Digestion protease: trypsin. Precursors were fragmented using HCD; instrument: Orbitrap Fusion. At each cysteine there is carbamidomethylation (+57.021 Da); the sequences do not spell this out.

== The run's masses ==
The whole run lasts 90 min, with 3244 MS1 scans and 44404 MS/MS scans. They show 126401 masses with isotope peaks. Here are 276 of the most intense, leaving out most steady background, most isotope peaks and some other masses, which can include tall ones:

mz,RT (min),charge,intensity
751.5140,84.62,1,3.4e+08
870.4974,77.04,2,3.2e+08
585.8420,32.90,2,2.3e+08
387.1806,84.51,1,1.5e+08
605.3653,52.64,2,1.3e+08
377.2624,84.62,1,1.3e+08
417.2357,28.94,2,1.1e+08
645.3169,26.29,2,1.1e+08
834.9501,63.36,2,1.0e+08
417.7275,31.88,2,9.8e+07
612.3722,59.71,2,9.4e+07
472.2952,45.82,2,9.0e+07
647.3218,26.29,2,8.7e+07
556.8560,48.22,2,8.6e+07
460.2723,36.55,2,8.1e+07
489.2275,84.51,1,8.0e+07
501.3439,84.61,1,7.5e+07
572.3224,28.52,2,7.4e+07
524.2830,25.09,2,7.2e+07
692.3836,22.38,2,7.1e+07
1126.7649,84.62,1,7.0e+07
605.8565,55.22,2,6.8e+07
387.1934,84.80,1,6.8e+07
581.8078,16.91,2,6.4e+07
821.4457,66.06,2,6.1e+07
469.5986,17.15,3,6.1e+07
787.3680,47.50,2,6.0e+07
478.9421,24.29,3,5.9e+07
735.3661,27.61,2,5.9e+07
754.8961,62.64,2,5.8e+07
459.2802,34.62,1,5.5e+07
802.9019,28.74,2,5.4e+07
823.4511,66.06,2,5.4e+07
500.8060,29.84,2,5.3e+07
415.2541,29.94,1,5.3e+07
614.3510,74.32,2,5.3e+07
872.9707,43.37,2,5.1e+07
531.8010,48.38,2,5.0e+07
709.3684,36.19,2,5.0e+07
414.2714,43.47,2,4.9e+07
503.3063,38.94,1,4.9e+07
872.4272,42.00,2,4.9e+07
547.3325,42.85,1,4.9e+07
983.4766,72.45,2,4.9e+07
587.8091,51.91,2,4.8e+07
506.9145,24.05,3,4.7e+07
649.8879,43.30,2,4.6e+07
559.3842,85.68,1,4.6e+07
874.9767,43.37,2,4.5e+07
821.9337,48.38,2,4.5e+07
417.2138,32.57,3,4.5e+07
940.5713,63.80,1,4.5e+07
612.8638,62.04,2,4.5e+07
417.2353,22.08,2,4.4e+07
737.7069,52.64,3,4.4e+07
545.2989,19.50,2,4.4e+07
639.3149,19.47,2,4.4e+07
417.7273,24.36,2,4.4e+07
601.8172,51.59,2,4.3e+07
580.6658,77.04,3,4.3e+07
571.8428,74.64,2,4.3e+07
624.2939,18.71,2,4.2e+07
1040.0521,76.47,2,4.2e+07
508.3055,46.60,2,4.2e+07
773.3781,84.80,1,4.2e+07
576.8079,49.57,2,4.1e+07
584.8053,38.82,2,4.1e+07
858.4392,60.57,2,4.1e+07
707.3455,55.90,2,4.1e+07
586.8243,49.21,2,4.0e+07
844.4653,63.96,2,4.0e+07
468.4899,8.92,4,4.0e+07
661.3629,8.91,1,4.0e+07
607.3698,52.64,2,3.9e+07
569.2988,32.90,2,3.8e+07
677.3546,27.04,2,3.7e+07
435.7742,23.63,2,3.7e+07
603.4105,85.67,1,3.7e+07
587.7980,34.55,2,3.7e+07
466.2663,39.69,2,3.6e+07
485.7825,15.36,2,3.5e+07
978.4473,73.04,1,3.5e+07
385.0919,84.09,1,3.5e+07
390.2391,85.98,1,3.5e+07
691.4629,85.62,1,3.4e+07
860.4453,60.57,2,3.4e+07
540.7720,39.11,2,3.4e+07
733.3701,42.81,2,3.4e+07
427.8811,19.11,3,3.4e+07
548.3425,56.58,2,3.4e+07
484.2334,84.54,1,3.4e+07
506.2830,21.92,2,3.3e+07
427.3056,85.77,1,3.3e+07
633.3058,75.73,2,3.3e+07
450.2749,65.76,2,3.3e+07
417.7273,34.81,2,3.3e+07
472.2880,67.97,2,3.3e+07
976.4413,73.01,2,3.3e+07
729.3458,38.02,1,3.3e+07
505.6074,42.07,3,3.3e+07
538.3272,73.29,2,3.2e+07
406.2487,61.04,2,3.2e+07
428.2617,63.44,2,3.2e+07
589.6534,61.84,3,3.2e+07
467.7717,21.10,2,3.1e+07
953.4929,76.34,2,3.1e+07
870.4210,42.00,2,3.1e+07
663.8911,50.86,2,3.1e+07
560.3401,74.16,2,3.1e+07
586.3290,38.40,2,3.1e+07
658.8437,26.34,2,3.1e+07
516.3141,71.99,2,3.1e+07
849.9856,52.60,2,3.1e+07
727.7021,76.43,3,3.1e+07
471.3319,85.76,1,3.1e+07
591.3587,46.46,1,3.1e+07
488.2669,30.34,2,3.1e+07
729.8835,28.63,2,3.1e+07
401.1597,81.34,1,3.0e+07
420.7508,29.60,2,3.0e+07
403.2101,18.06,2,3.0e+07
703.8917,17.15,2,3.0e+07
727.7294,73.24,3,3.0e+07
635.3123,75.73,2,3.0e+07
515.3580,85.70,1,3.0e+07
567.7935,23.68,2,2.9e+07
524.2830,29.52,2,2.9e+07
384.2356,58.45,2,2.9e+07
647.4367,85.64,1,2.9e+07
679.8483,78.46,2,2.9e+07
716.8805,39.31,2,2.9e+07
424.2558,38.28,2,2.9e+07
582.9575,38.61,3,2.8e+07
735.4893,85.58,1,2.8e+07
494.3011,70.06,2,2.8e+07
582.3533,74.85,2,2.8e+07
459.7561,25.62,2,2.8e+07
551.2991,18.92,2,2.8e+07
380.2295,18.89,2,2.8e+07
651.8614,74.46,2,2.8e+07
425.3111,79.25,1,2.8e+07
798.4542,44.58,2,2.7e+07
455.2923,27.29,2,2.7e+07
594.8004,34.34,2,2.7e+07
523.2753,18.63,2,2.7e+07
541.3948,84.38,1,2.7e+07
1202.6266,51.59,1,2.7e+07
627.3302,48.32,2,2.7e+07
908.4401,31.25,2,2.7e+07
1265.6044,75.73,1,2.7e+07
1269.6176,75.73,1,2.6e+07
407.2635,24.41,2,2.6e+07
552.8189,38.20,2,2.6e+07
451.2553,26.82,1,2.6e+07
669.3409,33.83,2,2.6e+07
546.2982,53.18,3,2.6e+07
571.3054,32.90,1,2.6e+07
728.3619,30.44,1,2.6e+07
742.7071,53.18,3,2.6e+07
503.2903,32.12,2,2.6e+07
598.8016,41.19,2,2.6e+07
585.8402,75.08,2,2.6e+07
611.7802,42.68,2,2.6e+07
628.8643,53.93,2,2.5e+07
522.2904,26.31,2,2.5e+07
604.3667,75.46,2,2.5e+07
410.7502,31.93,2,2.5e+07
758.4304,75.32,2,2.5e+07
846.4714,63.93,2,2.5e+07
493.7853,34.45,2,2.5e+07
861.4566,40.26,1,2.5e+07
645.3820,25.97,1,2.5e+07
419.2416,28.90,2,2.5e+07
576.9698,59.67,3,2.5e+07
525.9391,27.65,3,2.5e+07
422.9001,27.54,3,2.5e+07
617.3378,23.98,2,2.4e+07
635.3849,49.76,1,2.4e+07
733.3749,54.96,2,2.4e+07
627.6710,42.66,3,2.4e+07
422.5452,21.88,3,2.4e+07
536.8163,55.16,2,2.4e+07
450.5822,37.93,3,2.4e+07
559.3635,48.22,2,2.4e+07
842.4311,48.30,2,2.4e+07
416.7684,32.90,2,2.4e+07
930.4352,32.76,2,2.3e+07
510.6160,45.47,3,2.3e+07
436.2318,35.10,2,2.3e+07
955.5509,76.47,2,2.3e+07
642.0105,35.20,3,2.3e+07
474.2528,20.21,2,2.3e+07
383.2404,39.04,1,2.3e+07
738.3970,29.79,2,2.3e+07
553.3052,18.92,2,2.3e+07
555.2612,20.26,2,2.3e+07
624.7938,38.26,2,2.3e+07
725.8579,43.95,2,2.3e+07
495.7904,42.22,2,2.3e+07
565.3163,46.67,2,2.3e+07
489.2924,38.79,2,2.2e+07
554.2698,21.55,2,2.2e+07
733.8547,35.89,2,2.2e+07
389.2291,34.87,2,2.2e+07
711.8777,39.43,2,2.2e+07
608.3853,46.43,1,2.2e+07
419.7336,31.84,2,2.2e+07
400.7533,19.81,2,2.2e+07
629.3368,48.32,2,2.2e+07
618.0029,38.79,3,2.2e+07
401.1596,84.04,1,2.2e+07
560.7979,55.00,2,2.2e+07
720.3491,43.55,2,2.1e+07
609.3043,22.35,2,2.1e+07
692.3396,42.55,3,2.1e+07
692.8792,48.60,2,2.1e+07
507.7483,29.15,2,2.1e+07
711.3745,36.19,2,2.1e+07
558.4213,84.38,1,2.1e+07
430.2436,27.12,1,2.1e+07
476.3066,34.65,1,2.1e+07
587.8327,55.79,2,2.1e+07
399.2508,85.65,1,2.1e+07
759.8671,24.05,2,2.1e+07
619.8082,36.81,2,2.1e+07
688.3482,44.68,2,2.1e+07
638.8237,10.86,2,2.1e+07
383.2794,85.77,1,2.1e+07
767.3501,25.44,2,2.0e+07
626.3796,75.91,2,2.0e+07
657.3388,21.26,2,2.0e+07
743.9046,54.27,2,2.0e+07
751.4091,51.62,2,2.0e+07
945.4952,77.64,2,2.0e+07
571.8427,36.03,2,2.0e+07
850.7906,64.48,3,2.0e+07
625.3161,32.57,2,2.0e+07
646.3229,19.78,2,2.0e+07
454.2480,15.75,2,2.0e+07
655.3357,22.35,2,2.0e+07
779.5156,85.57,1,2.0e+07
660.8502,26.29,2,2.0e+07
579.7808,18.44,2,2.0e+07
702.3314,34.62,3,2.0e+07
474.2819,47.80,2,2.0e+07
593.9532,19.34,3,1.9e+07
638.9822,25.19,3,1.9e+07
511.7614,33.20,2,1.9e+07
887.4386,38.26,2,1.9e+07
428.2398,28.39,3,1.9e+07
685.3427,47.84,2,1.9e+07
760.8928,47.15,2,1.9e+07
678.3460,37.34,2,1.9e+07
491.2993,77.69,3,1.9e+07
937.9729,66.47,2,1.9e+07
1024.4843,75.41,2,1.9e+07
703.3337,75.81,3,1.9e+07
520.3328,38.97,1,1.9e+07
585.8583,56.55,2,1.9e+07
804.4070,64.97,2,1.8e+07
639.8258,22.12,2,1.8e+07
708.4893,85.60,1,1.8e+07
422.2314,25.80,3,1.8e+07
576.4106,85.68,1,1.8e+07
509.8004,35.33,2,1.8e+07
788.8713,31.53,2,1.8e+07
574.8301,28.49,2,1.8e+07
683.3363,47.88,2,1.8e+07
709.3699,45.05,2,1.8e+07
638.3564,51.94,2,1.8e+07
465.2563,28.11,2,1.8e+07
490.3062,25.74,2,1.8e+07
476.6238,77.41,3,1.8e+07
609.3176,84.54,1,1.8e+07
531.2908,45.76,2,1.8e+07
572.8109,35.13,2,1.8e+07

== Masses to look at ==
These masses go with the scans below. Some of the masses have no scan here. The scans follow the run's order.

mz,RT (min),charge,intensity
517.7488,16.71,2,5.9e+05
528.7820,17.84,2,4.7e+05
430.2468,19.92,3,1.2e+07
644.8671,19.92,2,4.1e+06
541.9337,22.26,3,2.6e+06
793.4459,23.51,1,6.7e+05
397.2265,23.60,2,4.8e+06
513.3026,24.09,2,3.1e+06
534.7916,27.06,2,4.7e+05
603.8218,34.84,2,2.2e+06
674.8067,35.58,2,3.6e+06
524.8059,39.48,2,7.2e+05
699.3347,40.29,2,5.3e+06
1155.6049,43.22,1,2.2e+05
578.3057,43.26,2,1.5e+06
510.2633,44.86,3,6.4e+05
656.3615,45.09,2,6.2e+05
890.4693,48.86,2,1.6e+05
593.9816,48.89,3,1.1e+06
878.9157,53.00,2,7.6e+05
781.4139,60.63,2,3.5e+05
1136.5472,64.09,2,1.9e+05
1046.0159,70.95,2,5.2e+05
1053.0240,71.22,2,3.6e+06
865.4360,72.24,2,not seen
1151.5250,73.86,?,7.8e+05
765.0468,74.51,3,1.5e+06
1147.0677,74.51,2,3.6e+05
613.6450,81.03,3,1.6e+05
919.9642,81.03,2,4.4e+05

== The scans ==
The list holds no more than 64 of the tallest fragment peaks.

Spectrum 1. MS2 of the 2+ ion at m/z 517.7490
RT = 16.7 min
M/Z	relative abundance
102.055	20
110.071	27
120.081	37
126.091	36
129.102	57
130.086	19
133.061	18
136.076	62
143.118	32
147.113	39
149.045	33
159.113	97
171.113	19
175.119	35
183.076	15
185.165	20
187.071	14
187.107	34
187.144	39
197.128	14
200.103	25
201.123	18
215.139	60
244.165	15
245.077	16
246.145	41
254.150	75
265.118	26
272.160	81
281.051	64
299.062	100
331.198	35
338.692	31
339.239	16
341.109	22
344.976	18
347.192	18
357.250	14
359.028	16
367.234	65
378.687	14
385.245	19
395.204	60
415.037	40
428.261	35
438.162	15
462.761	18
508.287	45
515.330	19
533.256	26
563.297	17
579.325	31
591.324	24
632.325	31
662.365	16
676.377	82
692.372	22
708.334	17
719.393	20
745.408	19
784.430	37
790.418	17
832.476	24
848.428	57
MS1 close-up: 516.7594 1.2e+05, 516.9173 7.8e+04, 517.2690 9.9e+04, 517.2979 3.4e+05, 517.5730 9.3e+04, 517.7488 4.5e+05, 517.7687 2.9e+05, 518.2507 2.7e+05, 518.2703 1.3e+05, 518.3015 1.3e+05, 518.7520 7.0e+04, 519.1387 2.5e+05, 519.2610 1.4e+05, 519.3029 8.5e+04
Identified fragments: 175.119 y1 +R | 395.204 y3 +GY | 508.287 y4 +L | 579.325 y5 +A | 676.377 y6 +P | 338.692 y6++ | 790.418 y7 +N | 245.077 b2 +ED | 341.109 b3-H2O | 438.162 b4-H2O | 102.055 a1 | 136.076 immonium Y
Peptide: EDNPALGYR - very high

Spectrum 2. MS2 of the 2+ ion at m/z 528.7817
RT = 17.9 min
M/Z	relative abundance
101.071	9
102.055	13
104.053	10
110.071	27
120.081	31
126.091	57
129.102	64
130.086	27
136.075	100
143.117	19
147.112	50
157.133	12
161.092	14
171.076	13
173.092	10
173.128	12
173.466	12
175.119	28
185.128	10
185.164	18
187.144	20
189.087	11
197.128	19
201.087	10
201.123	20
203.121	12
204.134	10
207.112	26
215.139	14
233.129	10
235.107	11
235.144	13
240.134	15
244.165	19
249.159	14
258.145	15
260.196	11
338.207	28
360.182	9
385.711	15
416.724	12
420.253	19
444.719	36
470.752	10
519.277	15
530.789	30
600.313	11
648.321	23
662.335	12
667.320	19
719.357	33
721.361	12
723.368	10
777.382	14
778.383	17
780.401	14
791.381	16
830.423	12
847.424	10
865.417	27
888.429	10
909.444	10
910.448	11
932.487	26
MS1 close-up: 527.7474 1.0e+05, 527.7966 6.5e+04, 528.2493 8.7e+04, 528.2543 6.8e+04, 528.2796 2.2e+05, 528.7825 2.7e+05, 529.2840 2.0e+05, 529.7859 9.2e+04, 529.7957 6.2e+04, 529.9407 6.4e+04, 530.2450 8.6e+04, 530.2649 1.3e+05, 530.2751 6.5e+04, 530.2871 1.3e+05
Identified fragments: 147.112 y1 +K | 519.277 y4 +EKD | 648.321 y5 +E | 719.357 y6 +A | 360.182 y6++ | 416.724 y7++ +L | 338.207 b3 +[Gln->pyro-Glu]-QIL | 910.448 b8 | 129.102 y1-H2O | 130.086 y1-NH3 | 207.112 b2-H2O | 197.128 a2 | 101.071 immonium Q | 102.055 immonium E
Peptide: [Gln->pyro-Glu]-QILAEEKDK - very high

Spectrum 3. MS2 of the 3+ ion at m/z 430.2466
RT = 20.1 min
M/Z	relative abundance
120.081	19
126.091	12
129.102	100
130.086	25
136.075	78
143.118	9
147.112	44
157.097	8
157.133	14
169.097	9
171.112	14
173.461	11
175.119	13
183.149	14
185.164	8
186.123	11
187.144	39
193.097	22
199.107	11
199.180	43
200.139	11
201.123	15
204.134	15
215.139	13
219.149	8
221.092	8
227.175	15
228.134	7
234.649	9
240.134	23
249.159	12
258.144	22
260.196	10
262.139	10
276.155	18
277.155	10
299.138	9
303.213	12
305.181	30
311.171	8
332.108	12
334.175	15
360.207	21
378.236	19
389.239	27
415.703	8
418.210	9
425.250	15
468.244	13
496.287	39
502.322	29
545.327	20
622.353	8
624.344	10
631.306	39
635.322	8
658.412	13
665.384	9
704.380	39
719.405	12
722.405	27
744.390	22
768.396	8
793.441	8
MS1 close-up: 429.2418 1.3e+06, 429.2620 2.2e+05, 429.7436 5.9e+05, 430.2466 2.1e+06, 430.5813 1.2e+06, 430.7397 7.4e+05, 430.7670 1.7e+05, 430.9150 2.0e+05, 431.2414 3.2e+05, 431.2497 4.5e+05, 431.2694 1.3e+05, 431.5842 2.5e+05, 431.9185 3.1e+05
Identified fragments: 147.112 y1 +K | 276.155 y2 +E | 389.239 y3 +L | 502.322 y4 +L | 665.384 y5 +Y | 722.405 y6 +G | 793.441 y7 +A | 425.250 b5 | 496.287 b6 +A | 624.344 b8 +AG | 129.102 y1-H2O | 130.086 y1-NH3 | 258.144 y2-H2O | 240.134 b3-NH3 | 120.081 b3-H2O++ | 169.097 b4-NH3++ | 311.171 int PAAA | 334.175 int GYL | 136.075 immonium Y
Peptide: AGKPAAAGYLLEK - very high

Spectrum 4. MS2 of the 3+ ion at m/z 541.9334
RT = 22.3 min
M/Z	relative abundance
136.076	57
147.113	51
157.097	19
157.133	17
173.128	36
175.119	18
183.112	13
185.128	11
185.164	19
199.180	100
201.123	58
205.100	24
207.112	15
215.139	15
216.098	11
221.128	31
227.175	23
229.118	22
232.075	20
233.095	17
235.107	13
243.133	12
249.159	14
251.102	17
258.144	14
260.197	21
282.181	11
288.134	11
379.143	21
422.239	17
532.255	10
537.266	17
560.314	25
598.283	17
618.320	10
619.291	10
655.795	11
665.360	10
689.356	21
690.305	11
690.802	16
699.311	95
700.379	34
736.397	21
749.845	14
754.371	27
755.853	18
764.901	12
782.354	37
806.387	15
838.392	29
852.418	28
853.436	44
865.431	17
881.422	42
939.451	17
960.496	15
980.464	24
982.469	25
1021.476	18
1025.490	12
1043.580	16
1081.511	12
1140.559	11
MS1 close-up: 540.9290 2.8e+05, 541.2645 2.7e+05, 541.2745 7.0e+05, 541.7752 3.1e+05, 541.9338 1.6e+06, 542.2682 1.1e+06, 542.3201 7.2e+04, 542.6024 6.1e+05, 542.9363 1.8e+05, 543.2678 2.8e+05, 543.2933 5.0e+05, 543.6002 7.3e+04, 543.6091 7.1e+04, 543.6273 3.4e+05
Identified fragments: 147.113 y1 +K | 422.239 y3 +FQ | 537.266 y4 +D | 665.360 y5 +K | 736.397 y6 +A | 865.431 y7 +E | 980.464 y8 +D | 1081.511 y9 +T | 598.283 y10++ +N | 655.795 y11++ +D | 699.311 y12++ +S | 755.853 y13++ +L | 227.175 b2 +LL | 258.144 y2-NH3 | 532.255 y9-H2O++ | 690.305 y12-H2O++ | 690.802 y12-NH3++ | 199.180 a2
Peptide: LLSDNTDEAKDFQK - very high

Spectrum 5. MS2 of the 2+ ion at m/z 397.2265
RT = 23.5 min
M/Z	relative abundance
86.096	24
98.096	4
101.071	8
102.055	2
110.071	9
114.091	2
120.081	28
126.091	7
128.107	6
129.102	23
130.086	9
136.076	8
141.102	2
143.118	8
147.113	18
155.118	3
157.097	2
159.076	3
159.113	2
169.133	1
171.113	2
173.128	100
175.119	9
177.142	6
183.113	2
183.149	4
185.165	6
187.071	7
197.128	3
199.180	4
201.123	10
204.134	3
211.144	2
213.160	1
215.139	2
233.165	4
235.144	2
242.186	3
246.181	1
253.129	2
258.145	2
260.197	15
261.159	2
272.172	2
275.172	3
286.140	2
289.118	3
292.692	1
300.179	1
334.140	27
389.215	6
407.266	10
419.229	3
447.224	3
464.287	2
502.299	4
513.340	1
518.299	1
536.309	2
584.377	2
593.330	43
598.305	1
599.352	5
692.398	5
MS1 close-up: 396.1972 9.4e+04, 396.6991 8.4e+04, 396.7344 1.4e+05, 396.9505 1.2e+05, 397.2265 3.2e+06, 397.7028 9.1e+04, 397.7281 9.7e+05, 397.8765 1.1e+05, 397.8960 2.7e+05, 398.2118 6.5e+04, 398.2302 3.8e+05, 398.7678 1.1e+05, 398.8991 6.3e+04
Identified fragments: 147.113 y1 +K | 260.197 y2 +L | 407.266 y3 +F | 536.309 y4 +E | 593.330 y5 +G | 692.398 y6 +V | 201.123 b2 +TV | 258.145 b3 +G | 129.102 y1-H2O | 130.086 y1-NH3 | 242.186 y2-H2O | 518.299 y4-H2O | 183.113 b2-H2O | 173.128 a2 | 157.097 int VG | 159.076 int GE-CO | 187.071 int GE | 233.165 int FL-CO | 261.159 int FL | 286.140 int VGE | 334.140 int GEF | 447.224 int GEFL | 86.096 immonium L/I | 102.055 immonium E | 120.081 immonium F
Peptide: TVGEFLK - very high

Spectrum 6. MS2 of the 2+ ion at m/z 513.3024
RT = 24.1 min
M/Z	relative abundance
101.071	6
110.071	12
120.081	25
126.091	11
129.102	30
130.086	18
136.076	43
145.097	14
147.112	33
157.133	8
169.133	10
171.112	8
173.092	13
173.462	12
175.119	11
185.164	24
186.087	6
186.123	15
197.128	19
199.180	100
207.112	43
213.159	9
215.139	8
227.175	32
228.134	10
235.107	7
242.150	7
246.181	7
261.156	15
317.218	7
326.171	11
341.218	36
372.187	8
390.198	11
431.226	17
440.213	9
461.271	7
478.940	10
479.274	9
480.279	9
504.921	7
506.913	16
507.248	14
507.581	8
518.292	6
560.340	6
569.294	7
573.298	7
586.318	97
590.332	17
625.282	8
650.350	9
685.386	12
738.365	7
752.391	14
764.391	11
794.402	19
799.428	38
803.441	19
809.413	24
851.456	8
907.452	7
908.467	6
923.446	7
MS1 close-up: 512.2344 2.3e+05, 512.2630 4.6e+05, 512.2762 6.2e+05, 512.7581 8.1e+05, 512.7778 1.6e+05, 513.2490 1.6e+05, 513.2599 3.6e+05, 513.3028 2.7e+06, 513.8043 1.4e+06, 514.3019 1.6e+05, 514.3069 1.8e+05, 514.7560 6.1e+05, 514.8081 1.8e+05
Identified fragments: 147.112 y1 +K | 261.156 y2 +N | 390.198 y3 +E | 586.318 y5 +PV | 685.386 y6 +V | 799.428 y7 +N | 227.175 b2 +LI | 341.218 b3 +N | 129.102 y1-H2O | 130.086 y1-NH3 | 372.187 y3-H2O | 569.294 y5-NH3 | 199.180 a2 | 326.171 int PVE | 440.213 int PVEN
Peptide: LINVPVENK - very high

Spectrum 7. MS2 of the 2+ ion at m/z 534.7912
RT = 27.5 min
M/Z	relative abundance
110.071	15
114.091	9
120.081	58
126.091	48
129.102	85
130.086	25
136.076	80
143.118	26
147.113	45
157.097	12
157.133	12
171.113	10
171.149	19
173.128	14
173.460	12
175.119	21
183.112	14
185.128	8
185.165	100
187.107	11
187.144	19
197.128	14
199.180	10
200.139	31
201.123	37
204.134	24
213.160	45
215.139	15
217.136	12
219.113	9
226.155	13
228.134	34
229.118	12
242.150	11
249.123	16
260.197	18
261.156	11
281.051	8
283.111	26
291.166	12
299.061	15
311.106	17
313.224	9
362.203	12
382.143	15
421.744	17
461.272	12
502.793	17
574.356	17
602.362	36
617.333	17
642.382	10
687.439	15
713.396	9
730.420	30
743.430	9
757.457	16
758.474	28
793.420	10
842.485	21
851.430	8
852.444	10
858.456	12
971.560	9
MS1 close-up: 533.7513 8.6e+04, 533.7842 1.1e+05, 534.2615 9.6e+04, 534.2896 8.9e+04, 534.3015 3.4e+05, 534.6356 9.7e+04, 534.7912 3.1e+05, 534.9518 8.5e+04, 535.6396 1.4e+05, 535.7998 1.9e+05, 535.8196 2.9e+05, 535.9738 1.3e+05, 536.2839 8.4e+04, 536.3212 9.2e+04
Identified fragments: 147.113 y1 +K | 204.134 y2 +G | 261.156 y3 +G | 362.203 y4 +T | 461.272 y5 +V | 574.356 y6 +I | 687.439 y7 +I | 758.474 y8 +A | 311.106 b2 +M[Oxidation]Y | 382.143 b3 +A | 129.102 y1-H2O | 130.086 y1-NH3 | 187.107 y2-NH3 | 283.111 a2 | 502.793 p-CH4SO++ | 136.076 immonium Y
Peptide: M[Oxidation]YAIIVTGGK - very high

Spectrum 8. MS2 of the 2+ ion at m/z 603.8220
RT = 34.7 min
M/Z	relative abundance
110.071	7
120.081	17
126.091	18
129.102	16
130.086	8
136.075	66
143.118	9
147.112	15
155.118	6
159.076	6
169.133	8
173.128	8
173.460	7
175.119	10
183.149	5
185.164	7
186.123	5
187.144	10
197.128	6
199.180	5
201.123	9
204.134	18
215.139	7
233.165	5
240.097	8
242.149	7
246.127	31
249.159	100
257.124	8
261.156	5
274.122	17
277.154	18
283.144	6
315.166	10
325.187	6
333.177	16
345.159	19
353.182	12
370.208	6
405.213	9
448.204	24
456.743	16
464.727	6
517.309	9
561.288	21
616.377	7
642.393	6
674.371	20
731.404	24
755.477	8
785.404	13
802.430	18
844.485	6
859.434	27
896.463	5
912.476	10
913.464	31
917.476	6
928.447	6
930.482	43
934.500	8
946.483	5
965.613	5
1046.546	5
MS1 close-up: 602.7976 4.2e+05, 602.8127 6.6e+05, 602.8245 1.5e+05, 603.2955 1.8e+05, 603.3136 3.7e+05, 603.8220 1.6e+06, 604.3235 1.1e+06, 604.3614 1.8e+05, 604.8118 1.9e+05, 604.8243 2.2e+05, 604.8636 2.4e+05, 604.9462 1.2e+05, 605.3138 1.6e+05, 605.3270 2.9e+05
Identified fragments: 147.112 y1 +K | 204.134 y2 +G | 333.177 y3 +E | 448.204 y4 +D | 561.288 y5 +I | 674.371 y6 +L | 802.430 y7 +Q | 930.482 y8 +Q | 277.154 b2 +YI | 405.213 b3 +Q | 129.102 y1-H2O | 130.086 y1-NH3 | 186.123 y2-H2O | 315.166 y3-H2O | 785.404 y7-NH3 | 912.476 y8-H2O | 913.464 y8-NH3 | 456.743 y8-H2O++ | 249.159 a2 | 242.149 int IQ | 257.124 int QQ | 370.208 int IQQ | 136.075 immonium Y
Peptide: YIQQLIDEGK - very high

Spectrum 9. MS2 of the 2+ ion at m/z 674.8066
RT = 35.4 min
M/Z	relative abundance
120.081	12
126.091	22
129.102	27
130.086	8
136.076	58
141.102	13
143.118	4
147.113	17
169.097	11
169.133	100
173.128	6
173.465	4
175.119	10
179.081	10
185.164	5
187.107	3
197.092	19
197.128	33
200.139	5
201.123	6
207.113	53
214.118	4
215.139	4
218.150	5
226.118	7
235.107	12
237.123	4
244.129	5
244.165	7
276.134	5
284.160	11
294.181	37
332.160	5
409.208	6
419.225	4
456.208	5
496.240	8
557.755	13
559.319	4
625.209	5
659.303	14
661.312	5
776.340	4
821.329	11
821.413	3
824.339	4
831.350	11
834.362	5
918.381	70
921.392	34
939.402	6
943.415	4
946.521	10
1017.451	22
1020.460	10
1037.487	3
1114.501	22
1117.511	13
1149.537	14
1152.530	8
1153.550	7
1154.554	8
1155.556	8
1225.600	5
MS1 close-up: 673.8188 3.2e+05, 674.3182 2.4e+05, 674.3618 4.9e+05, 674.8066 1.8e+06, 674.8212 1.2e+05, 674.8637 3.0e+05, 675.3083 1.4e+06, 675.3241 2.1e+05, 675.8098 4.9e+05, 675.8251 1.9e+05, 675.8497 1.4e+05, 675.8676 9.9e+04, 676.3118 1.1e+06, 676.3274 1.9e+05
Identified fragments: 147.113 y1 +K | 294.181 y2 +F | 409.208 y3 +D | 496.240 y4 +S | 659.303 y5 +Y | 831.350 y7 +GD | 918.381 y8 +S | 1017.451 y9 +V | 1114.501 y10 +P | 557.755 y10++ | 235.107 b2 +AY | 332.160 b3 +P | 129.102 y1-H2O | 130.086 y1-NH3 | 207.113 a2 | 169.097 int VS-H2O | 169.133 int PV-CO | 187.107 int VS | 197.128 int PV | 226.118 int VSG-H2O | 244.129 int VSG | 284.160 int PVS | 456.208 int PVSGD | 120.081 immonium F | 136.076 immonium Y
Peptide: AYPVSGDYSDFK - very high

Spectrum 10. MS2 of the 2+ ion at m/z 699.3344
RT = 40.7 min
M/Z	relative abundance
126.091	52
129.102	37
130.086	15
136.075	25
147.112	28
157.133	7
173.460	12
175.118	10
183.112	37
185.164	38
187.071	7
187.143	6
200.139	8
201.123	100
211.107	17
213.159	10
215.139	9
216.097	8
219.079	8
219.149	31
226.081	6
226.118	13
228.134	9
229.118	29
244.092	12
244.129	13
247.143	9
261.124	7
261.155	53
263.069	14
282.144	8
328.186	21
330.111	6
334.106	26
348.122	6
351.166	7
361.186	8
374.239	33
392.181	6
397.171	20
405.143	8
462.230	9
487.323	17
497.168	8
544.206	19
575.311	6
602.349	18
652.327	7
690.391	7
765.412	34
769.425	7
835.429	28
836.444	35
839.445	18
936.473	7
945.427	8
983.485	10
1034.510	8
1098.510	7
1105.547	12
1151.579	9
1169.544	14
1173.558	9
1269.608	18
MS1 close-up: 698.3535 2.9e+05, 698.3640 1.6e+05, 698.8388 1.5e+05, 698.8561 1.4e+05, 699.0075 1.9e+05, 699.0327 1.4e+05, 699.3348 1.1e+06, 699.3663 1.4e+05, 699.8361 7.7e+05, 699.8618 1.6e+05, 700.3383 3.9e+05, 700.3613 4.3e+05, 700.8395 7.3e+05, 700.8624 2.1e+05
Identified fragments: 147.112 y1 +K | 261.155 y2 +N | 374.239 y3 +I | 487.323 y4 +I | 602.349 y5 +D | 765.412 y6 +Y | 836.444 y7 +A | 983.485 y8 +M[Oxidation] | 1098.510 y9 +D | 1169.544 y10 +A | 229.118 b2 +EV | 129.102 y1-H2O | 130.086 y1-NH3 | 244.129 y2-NH3 | 1034.510 y9-CH4SO | 1105.547 y10-CH4SO | 211.107 b2-H2O | 282.144 b3-H2O | 397.171 b4-H2O | 544.206 b5-H2O | 201.123 a2 | 187.071 int AD | 200.139 int IN-CO | 219.079 int M[Oxidation]A | 228.134 int IN | 263.069 int DM[Oxidation] | 334.106 int ADM[Oxidation] | 392.181 int YDI | 405.143 int ADM[Oxidation]A | 497.168 int DM[Oxidation]AY | 136.075 immonium Y
Peptide: EVADM[Oxidation]AYDIINK - very high
Probable second peptide in the scan: LVDMTPYINNSK (2+, m/z 697.85): 213.159 b2 | 328.186 b3 | 462.230 y4 | 575.311 y5 | 835.429 y7 | 936.473 y8

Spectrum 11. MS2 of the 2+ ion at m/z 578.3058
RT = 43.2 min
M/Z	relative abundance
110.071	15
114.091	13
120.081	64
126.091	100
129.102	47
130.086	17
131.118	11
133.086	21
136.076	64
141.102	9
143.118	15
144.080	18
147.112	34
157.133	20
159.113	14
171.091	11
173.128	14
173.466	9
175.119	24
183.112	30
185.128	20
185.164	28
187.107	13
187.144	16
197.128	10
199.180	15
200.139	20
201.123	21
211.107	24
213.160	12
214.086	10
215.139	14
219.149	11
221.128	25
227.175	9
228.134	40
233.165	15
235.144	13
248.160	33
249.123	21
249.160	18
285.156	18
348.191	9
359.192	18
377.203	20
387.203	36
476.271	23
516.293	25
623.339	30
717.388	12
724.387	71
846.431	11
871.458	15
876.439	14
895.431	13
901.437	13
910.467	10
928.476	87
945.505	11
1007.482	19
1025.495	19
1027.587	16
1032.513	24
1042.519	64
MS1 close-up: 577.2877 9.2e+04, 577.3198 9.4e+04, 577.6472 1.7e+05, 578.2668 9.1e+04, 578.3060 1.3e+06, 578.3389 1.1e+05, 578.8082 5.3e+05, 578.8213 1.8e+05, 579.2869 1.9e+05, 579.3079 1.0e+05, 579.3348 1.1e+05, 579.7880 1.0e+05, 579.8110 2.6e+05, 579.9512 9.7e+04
Identified fragments: 147.112 y1 +K | 248.160 y2 +T | 377.203 y3 +E | 476.271 y4 +V | 623.339 y5 +F | 724.387 y6 +T | 871.458 y7 +F | 928.476 y8 +G | 1042.519 y9 +N | 228.134 b2 +IN | 285.156 b3 +G | 129.102 y1-H2O | 130.086 y1-NH3 | 359.192 y3-H2O | 910.467 y8-H2O | 1025.495 y9-NH3 | 211.107 b2-NH3 | 200.139 a2 | 221.128 int FT-CO | 249.123 int FT | 348.191 int TFV | 120.081 immonium F
Peptide: INGFTFVETK - very high

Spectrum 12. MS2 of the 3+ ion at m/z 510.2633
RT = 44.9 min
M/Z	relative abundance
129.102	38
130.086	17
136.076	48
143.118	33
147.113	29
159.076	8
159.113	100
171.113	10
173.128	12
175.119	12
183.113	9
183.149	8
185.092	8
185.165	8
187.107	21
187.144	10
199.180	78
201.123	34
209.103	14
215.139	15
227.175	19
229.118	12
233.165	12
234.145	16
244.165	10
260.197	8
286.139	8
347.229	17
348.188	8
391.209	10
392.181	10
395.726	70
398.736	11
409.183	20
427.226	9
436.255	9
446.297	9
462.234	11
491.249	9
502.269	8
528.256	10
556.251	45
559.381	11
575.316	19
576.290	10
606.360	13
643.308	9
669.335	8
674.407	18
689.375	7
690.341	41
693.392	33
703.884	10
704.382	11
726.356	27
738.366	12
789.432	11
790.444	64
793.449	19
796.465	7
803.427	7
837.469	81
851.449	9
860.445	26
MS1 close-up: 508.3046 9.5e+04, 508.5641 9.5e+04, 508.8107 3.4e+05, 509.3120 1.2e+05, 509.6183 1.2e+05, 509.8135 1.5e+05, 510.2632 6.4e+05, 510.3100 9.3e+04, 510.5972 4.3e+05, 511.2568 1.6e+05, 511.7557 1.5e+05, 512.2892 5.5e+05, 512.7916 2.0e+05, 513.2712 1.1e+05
Identified fragments: none
Peptide: unknown

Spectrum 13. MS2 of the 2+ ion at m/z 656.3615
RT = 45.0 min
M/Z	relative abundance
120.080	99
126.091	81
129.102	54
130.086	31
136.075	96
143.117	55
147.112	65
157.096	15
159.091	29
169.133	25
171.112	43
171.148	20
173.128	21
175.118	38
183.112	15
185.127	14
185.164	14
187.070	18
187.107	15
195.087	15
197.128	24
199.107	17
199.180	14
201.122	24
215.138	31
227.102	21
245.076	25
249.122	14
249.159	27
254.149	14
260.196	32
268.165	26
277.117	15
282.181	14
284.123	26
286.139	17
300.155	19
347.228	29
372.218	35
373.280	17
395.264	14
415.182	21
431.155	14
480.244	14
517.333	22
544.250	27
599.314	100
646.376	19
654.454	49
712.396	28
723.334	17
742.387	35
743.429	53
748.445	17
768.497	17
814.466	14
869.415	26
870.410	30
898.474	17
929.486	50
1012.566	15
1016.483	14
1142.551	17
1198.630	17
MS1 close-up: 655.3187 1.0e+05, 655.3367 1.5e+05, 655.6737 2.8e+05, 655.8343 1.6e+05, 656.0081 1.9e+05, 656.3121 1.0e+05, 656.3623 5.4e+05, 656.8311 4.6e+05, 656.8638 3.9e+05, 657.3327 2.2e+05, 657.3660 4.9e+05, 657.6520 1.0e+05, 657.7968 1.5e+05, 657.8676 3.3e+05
Identified fragments: 147.112 y1 +K | 260.196 y2 +L | 373.280 y3 +I | 654.454 y6 +PAL | 768.497 y7 +N | 1012.566 y9 +DE | 1198.630 y11 +GE | 171.112 b2 +LG | 300.155 b3 +E | 415.182 b4 +D | 129.102 y1-H2O | 130.086 y1-NH3 | 143.117 a2 | 282.181 int PAL | 395.264 int PALI
Peptide: LGEDENPALILK - very high

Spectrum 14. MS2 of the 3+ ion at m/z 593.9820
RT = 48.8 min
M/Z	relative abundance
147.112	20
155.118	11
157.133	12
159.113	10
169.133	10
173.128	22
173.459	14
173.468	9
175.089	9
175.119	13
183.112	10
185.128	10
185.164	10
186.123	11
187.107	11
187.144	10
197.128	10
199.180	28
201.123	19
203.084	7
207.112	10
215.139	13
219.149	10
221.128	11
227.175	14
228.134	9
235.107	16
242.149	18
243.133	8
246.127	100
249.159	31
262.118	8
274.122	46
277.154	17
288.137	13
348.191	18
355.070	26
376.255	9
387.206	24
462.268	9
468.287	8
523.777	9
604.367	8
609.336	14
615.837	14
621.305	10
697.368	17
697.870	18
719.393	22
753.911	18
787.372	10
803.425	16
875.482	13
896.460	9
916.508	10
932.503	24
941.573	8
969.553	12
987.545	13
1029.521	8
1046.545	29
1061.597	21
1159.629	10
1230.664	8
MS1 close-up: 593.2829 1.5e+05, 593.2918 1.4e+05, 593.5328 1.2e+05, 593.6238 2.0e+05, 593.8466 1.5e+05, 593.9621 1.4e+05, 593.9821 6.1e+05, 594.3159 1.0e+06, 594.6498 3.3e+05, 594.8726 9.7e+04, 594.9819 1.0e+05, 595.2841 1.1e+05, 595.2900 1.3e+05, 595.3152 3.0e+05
Identified fragments: 147.112 y1 +K | 376.255 y3 +TK | 604.367 y5 +EV | 719.393 y6 +D | 875.482 y8 +GV | 932.503 y9 +G | 1046.545 y10 +N | 523.777 y10++ | 1159.629 y11 +L | 1230.664 y12 +A | 615.837 y12++ | 697.368 y13++ +Y | 753.911 y14++ +L | 274.122 b2 +CL | 387.206 b3 +L | 621.305 b5 +YA | 1029.521 y10-NH3 | 246.127 a2 | 348.191 int LYA | 697.870 y13++ isotope
Peptide: CLLYALNGGVDEVTKK - very high

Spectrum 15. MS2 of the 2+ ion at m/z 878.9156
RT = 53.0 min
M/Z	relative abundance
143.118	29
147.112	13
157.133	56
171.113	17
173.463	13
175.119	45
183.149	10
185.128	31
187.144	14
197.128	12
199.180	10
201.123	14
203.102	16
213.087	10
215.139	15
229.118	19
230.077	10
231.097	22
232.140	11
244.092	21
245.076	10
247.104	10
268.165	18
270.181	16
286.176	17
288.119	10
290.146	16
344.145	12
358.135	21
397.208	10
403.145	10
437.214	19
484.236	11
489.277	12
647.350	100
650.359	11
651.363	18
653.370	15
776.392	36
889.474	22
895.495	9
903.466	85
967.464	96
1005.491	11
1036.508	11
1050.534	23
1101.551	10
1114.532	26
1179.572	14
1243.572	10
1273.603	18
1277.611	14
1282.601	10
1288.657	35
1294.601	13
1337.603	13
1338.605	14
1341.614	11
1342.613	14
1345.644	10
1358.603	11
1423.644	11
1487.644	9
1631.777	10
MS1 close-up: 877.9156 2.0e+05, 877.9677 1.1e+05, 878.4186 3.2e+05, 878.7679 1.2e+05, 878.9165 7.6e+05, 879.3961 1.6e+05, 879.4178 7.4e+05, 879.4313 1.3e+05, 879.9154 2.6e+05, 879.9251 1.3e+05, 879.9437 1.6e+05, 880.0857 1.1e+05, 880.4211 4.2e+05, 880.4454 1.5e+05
Identified fragments: 175.119 y1 +R | 232.140 y2 +G | 489.277 y5 +GSI | 967.464 y9 | 484.236 y9++ | 1114.532 y10 +F | 1243.572 y11 +E | 1358.603 y12 +D | 1487.644 y13 +E | 171.113 b2 +GI | 270.181 b3 +V | 903.466 y9-CH4SO | 1050.534 y10-CH4SO | 1179.572 y11-CH4SO | 1294.601 y12-CH4SO | 1423.644 y13-CH4SO | 143.118 a2 | 344.145 int VED
Peptide: GIVEDEFPAYM[Oxidation]GSIGR - very high

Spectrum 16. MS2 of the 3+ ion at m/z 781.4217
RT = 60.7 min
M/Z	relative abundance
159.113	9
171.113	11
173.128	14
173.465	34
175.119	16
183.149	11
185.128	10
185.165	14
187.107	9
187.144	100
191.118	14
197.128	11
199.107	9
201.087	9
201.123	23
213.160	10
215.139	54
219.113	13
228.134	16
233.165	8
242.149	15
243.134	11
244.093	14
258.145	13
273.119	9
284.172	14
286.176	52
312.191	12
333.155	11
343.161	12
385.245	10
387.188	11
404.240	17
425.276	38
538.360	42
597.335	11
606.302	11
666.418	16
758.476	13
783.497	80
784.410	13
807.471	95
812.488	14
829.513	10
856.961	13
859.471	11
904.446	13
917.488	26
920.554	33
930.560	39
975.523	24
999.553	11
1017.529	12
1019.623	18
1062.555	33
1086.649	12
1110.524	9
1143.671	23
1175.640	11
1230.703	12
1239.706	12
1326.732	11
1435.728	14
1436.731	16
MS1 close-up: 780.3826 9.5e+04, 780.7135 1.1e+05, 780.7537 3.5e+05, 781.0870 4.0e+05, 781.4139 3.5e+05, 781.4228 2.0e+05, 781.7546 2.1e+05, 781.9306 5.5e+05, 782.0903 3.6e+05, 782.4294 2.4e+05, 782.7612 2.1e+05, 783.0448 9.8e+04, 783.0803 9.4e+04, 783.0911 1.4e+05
Identified fragments: 284.172 y2 +HK | 597.335 y5 +AEL | 807.471 y7 +PI | 404.240 y7++ | 920.554 y8 +L | 1019.623 y9 +V | 1239.706 y11 +GY | 1326.732 y12 +S | 856.961 y16++ | 215.139 b2 +TI | 286.176 b3 +A | 385.245 b4 +V | 197.128 b2-H2O | 187.144 a2 | 343.161 int VQD | 387.188 int PTST
Peptide: TIAVQDPTSTSGYVLPIAELHK via the M+2 peak - very high

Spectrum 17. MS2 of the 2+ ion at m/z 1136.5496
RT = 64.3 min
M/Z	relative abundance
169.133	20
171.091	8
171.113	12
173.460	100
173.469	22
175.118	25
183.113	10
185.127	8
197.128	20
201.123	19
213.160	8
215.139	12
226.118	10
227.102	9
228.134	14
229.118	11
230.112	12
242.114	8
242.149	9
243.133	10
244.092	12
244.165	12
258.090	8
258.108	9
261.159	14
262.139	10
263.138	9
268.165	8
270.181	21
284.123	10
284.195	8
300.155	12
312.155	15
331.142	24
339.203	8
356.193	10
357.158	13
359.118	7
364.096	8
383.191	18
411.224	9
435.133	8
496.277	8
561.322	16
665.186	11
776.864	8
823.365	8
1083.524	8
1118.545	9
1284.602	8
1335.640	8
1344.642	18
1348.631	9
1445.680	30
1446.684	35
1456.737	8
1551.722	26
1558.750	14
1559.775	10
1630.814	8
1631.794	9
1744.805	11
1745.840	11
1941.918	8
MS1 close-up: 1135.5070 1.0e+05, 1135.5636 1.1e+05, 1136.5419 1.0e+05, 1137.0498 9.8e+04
Identified fragments: 262.139 y2 +DK | 561.322 y5 +SVI | 1344.642 y11 | 1445.680 y12 +T | 1558.750 y13 +I | 1744.805 y15 +DA | 171.113 b2 +VA | 331.142 b3 +C | 1446.684 y12 isotope
Peptide: VACPVDAITYDEYNVSVIDK via the M+1 peak - high

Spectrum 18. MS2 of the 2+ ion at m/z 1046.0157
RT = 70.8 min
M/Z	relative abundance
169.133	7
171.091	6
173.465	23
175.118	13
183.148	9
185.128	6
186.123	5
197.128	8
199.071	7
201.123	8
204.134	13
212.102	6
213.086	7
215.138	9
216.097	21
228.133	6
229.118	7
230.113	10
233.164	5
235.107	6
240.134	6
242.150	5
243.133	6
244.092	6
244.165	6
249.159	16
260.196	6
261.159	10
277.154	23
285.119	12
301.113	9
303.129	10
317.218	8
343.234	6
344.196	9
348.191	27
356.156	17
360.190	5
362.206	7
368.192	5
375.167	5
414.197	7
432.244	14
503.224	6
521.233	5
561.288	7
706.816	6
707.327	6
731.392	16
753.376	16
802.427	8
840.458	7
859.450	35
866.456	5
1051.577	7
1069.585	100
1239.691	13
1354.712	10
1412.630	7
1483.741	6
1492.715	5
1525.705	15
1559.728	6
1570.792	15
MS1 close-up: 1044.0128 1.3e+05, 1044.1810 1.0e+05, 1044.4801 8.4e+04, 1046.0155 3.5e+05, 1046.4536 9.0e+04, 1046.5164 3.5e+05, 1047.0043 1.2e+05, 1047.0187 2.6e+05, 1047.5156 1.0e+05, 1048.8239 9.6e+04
Identified fragments: 204.134 y2 +GK | 317.218 y3 +L | 432.244 y4 +D | 561.288 y5 +E | 731.392 y7 +GL | 802.427 y8 +A | 859.450 y9 +G | 1069.585 y11 +PI | 1239.691 y13 +GL | 1354.712 y14 +D | 230.113 b2 +TQ | 186.123 y2-H2O | 1051.577 y11-H2O | 212.102 b2-H2O | 213.086 b2-NH3 | 242.150 int IGA
Peptide: TQSAFSDDGLPIGAGLEDLGK - very high

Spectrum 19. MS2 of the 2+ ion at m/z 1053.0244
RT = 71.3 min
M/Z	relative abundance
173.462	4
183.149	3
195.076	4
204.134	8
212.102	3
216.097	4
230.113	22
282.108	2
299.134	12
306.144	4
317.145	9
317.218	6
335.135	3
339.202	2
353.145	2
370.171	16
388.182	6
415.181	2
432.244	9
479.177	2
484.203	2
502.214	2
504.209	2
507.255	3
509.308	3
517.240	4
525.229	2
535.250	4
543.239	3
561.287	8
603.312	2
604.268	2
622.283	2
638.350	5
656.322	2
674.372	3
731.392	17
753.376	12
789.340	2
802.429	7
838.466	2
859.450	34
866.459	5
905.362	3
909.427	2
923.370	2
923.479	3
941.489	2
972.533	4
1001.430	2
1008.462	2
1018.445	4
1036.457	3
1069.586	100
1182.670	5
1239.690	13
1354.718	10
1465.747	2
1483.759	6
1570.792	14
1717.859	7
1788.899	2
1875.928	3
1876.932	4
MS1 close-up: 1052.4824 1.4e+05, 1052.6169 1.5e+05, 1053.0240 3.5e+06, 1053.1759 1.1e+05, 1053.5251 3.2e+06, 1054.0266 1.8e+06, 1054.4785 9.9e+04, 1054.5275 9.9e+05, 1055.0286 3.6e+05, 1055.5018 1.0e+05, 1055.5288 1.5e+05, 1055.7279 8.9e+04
Identified fragments: none
Peptide: unassigned

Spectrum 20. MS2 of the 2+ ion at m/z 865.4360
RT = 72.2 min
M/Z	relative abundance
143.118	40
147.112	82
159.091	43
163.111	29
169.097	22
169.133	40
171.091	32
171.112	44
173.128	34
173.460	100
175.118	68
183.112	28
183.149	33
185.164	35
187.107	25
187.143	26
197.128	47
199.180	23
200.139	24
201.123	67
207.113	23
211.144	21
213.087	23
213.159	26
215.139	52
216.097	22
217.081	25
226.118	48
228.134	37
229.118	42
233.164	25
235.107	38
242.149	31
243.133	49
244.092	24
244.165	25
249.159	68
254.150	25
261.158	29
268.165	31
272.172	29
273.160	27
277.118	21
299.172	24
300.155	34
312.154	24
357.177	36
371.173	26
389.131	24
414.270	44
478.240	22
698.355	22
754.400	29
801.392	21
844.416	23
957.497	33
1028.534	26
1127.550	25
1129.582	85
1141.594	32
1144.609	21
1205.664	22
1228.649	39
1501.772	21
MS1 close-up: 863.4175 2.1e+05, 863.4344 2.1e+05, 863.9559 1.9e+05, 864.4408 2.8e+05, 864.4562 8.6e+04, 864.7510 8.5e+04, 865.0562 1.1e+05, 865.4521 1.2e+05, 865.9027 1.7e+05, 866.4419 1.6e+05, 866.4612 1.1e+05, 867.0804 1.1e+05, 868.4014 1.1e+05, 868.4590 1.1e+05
Identified fragments: 175.118 y1 +R | 272.172 y2 +P | 844.416 y7 | 957.497 y8 +L | 1028.534 y9 +A | 1129.582 y10 +T | 1228.649 y11 +V | 1501.772 y13 +CL | 389.131 b3 +MPC
Peptide: MPCLVTALSELNEPR - very high

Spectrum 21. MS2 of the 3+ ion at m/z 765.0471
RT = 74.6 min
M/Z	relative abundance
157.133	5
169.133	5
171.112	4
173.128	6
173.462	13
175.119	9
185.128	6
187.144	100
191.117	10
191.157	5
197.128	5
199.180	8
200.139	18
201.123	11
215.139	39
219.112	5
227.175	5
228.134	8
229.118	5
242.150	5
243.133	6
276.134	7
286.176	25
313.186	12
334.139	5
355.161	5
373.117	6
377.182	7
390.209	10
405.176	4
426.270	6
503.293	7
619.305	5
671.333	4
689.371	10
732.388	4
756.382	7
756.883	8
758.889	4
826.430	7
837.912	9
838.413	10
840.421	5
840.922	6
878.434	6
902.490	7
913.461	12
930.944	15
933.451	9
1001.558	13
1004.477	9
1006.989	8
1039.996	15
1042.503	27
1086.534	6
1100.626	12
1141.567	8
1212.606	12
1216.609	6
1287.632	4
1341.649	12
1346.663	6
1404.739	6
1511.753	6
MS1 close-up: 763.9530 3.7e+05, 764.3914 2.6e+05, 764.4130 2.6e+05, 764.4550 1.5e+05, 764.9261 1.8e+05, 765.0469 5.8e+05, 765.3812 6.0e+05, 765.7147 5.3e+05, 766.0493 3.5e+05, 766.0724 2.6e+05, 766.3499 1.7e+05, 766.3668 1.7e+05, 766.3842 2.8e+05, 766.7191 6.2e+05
Identified fragments: 175.119 y1 +R | 390.209 y3 +TN | 503.293 y4 +I | 689.371 y5 +W | 826.430 y6 +H | 913.461 y7 +S | 1042.503 y8 +E | 1141.567 y9 +V | 1212.606 y10 +A | 1341.649 y11 +E | 671.333 y11++ | 1511.753 y13 +GL | 756.382 y13++ | 837.912 y14++ +Y | 930.944 y16++ +GE | 1004.477 y17++ +F | 1039.996 y18++ +A | 215.139 b2 +TI | 286.176 b3 +A | 619.305 b6 +FGE | 197.128 b2-H2O | 187.144 a2 | 157.133 int IA-CO | 171.112 int GL | 185.128 int IA | 191.117 int AF-CO | 201.123 int VE-CO | 219.112 int AF | 229.118 int VE | 243.133 int LE | 276.134 int AFG | 334.139 int FGE | 405.176 int AFGE | 756.883 y13++ isotope | 838.413 y14++ isotope
Peptide: TIAFGEYGLEAVESHWITNR - very high

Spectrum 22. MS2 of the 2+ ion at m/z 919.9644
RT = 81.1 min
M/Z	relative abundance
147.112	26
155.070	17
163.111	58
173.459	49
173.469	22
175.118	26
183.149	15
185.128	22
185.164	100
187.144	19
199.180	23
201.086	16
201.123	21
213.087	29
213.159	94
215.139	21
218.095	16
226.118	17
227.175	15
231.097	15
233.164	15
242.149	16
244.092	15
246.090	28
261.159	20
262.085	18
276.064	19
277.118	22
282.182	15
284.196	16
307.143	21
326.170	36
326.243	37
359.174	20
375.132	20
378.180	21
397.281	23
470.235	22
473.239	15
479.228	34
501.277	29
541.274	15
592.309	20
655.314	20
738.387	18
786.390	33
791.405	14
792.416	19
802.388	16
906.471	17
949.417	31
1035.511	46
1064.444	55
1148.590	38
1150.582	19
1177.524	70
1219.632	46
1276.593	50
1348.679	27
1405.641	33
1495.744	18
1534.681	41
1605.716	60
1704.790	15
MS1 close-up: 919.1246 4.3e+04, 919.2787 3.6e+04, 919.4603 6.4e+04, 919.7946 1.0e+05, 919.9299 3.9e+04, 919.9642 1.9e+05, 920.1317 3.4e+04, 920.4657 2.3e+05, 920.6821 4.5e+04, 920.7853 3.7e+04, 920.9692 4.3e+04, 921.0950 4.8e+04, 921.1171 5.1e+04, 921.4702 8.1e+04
Identified fragments: 147.112 y1 +K | 307.143 y2 +C | 378.180 y3 +A | 479.228 y4 +T | 592.309 y5 +L | 906.471 y8 +NSL | 1035.511 y9 +E | 1148.590 y10 +I | 1219.632 y11 +A | 1348.679 y12 +E | 1495.744 y13 +F | 231.097 b2 +ET | 213.087 b2-H2O | 326.170 b3-H2O | 473.239 b4-H2O
Peptide: ETLFEAIENSLLTACK - very high

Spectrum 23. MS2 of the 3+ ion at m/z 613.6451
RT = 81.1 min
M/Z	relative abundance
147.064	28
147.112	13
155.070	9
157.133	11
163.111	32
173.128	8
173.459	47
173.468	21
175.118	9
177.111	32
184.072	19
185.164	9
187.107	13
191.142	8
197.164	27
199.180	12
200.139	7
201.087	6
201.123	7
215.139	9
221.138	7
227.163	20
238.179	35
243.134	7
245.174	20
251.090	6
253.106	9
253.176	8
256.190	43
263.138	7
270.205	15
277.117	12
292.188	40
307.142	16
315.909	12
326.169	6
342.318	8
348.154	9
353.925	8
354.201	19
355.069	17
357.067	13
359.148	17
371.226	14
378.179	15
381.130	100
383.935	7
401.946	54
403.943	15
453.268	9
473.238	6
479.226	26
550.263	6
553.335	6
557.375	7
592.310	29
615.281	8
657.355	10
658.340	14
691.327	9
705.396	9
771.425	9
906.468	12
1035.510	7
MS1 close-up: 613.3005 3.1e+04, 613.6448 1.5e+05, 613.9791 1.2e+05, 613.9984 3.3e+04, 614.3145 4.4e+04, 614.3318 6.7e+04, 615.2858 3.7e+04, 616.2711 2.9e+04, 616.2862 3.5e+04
The same neutral mass as scan 22, at another charge and at about the same time. The peaks in common include scan 22's y1, y2, y3, y4, y5, y8 and y9.
Identified fragments: 147.112 y1 +K | 307.142 y2 +C | 378.179 y3 +A | 479.226 y4 +T | 592.310 y5 +L | 705.396 y6 +L | 906.468 y8 +NS | 1035.510 y9 +E | 691.327 b6 | 326.169 b3-H2O | 473.238 b4-H2O
Peptide: ETLFEAIENSLLTACK - high

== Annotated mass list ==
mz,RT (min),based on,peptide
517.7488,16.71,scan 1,EDNPALGYR
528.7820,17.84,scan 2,[Gln->pyro-Glu]-QILAEEKDK
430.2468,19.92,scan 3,AGKPAAAGYLLEK
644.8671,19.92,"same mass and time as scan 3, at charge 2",AGKPAAAGYLLEK
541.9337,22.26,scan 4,LLSDNTDEAKDFQK
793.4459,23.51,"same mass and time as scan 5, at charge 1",TVGEFLK
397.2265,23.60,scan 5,TVGEFLK
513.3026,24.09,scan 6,LINVPVENK
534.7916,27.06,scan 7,M[Oxidation]YAIIVTGGK
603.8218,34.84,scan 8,YIQQLIDEGK
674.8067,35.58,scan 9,AYPVSGDYSDFK
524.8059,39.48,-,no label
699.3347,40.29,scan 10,EVADM[Oxidation]AYDIINK
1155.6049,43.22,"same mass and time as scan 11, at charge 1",INGFTFVETK
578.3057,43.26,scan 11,INGFTFVETK
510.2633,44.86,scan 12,no label
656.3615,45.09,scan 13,LGEDENPALILK
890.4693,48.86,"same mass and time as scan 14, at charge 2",CLLYALNGGVDEVTKK
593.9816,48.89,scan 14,CLLYALNGGVDEVTKK
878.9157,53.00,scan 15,GIVEDEFPAYM[Oxidation]GSIGR
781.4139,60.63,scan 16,TIAVQDPTSTSGYVLPIAELHK via the M+2 peak
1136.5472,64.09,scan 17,VACPVDAITYDEYNVSVIDK via the M+1 peak
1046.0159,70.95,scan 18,TQSAFSDDGLPIGAGLEDLGK
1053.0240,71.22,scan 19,no label
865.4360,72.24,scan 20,MPCLVTALSELNEPR
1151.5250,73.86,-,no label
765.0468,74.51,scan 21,TIAFGEYGLEAVESHWITNR
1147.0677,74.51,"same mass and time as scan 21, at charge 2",TIAFGEYGLEAVESHWITNR
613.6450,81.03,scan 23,ETLFEAIENSLLTACK
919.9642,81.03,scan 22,ETLFEAIENSLLTACK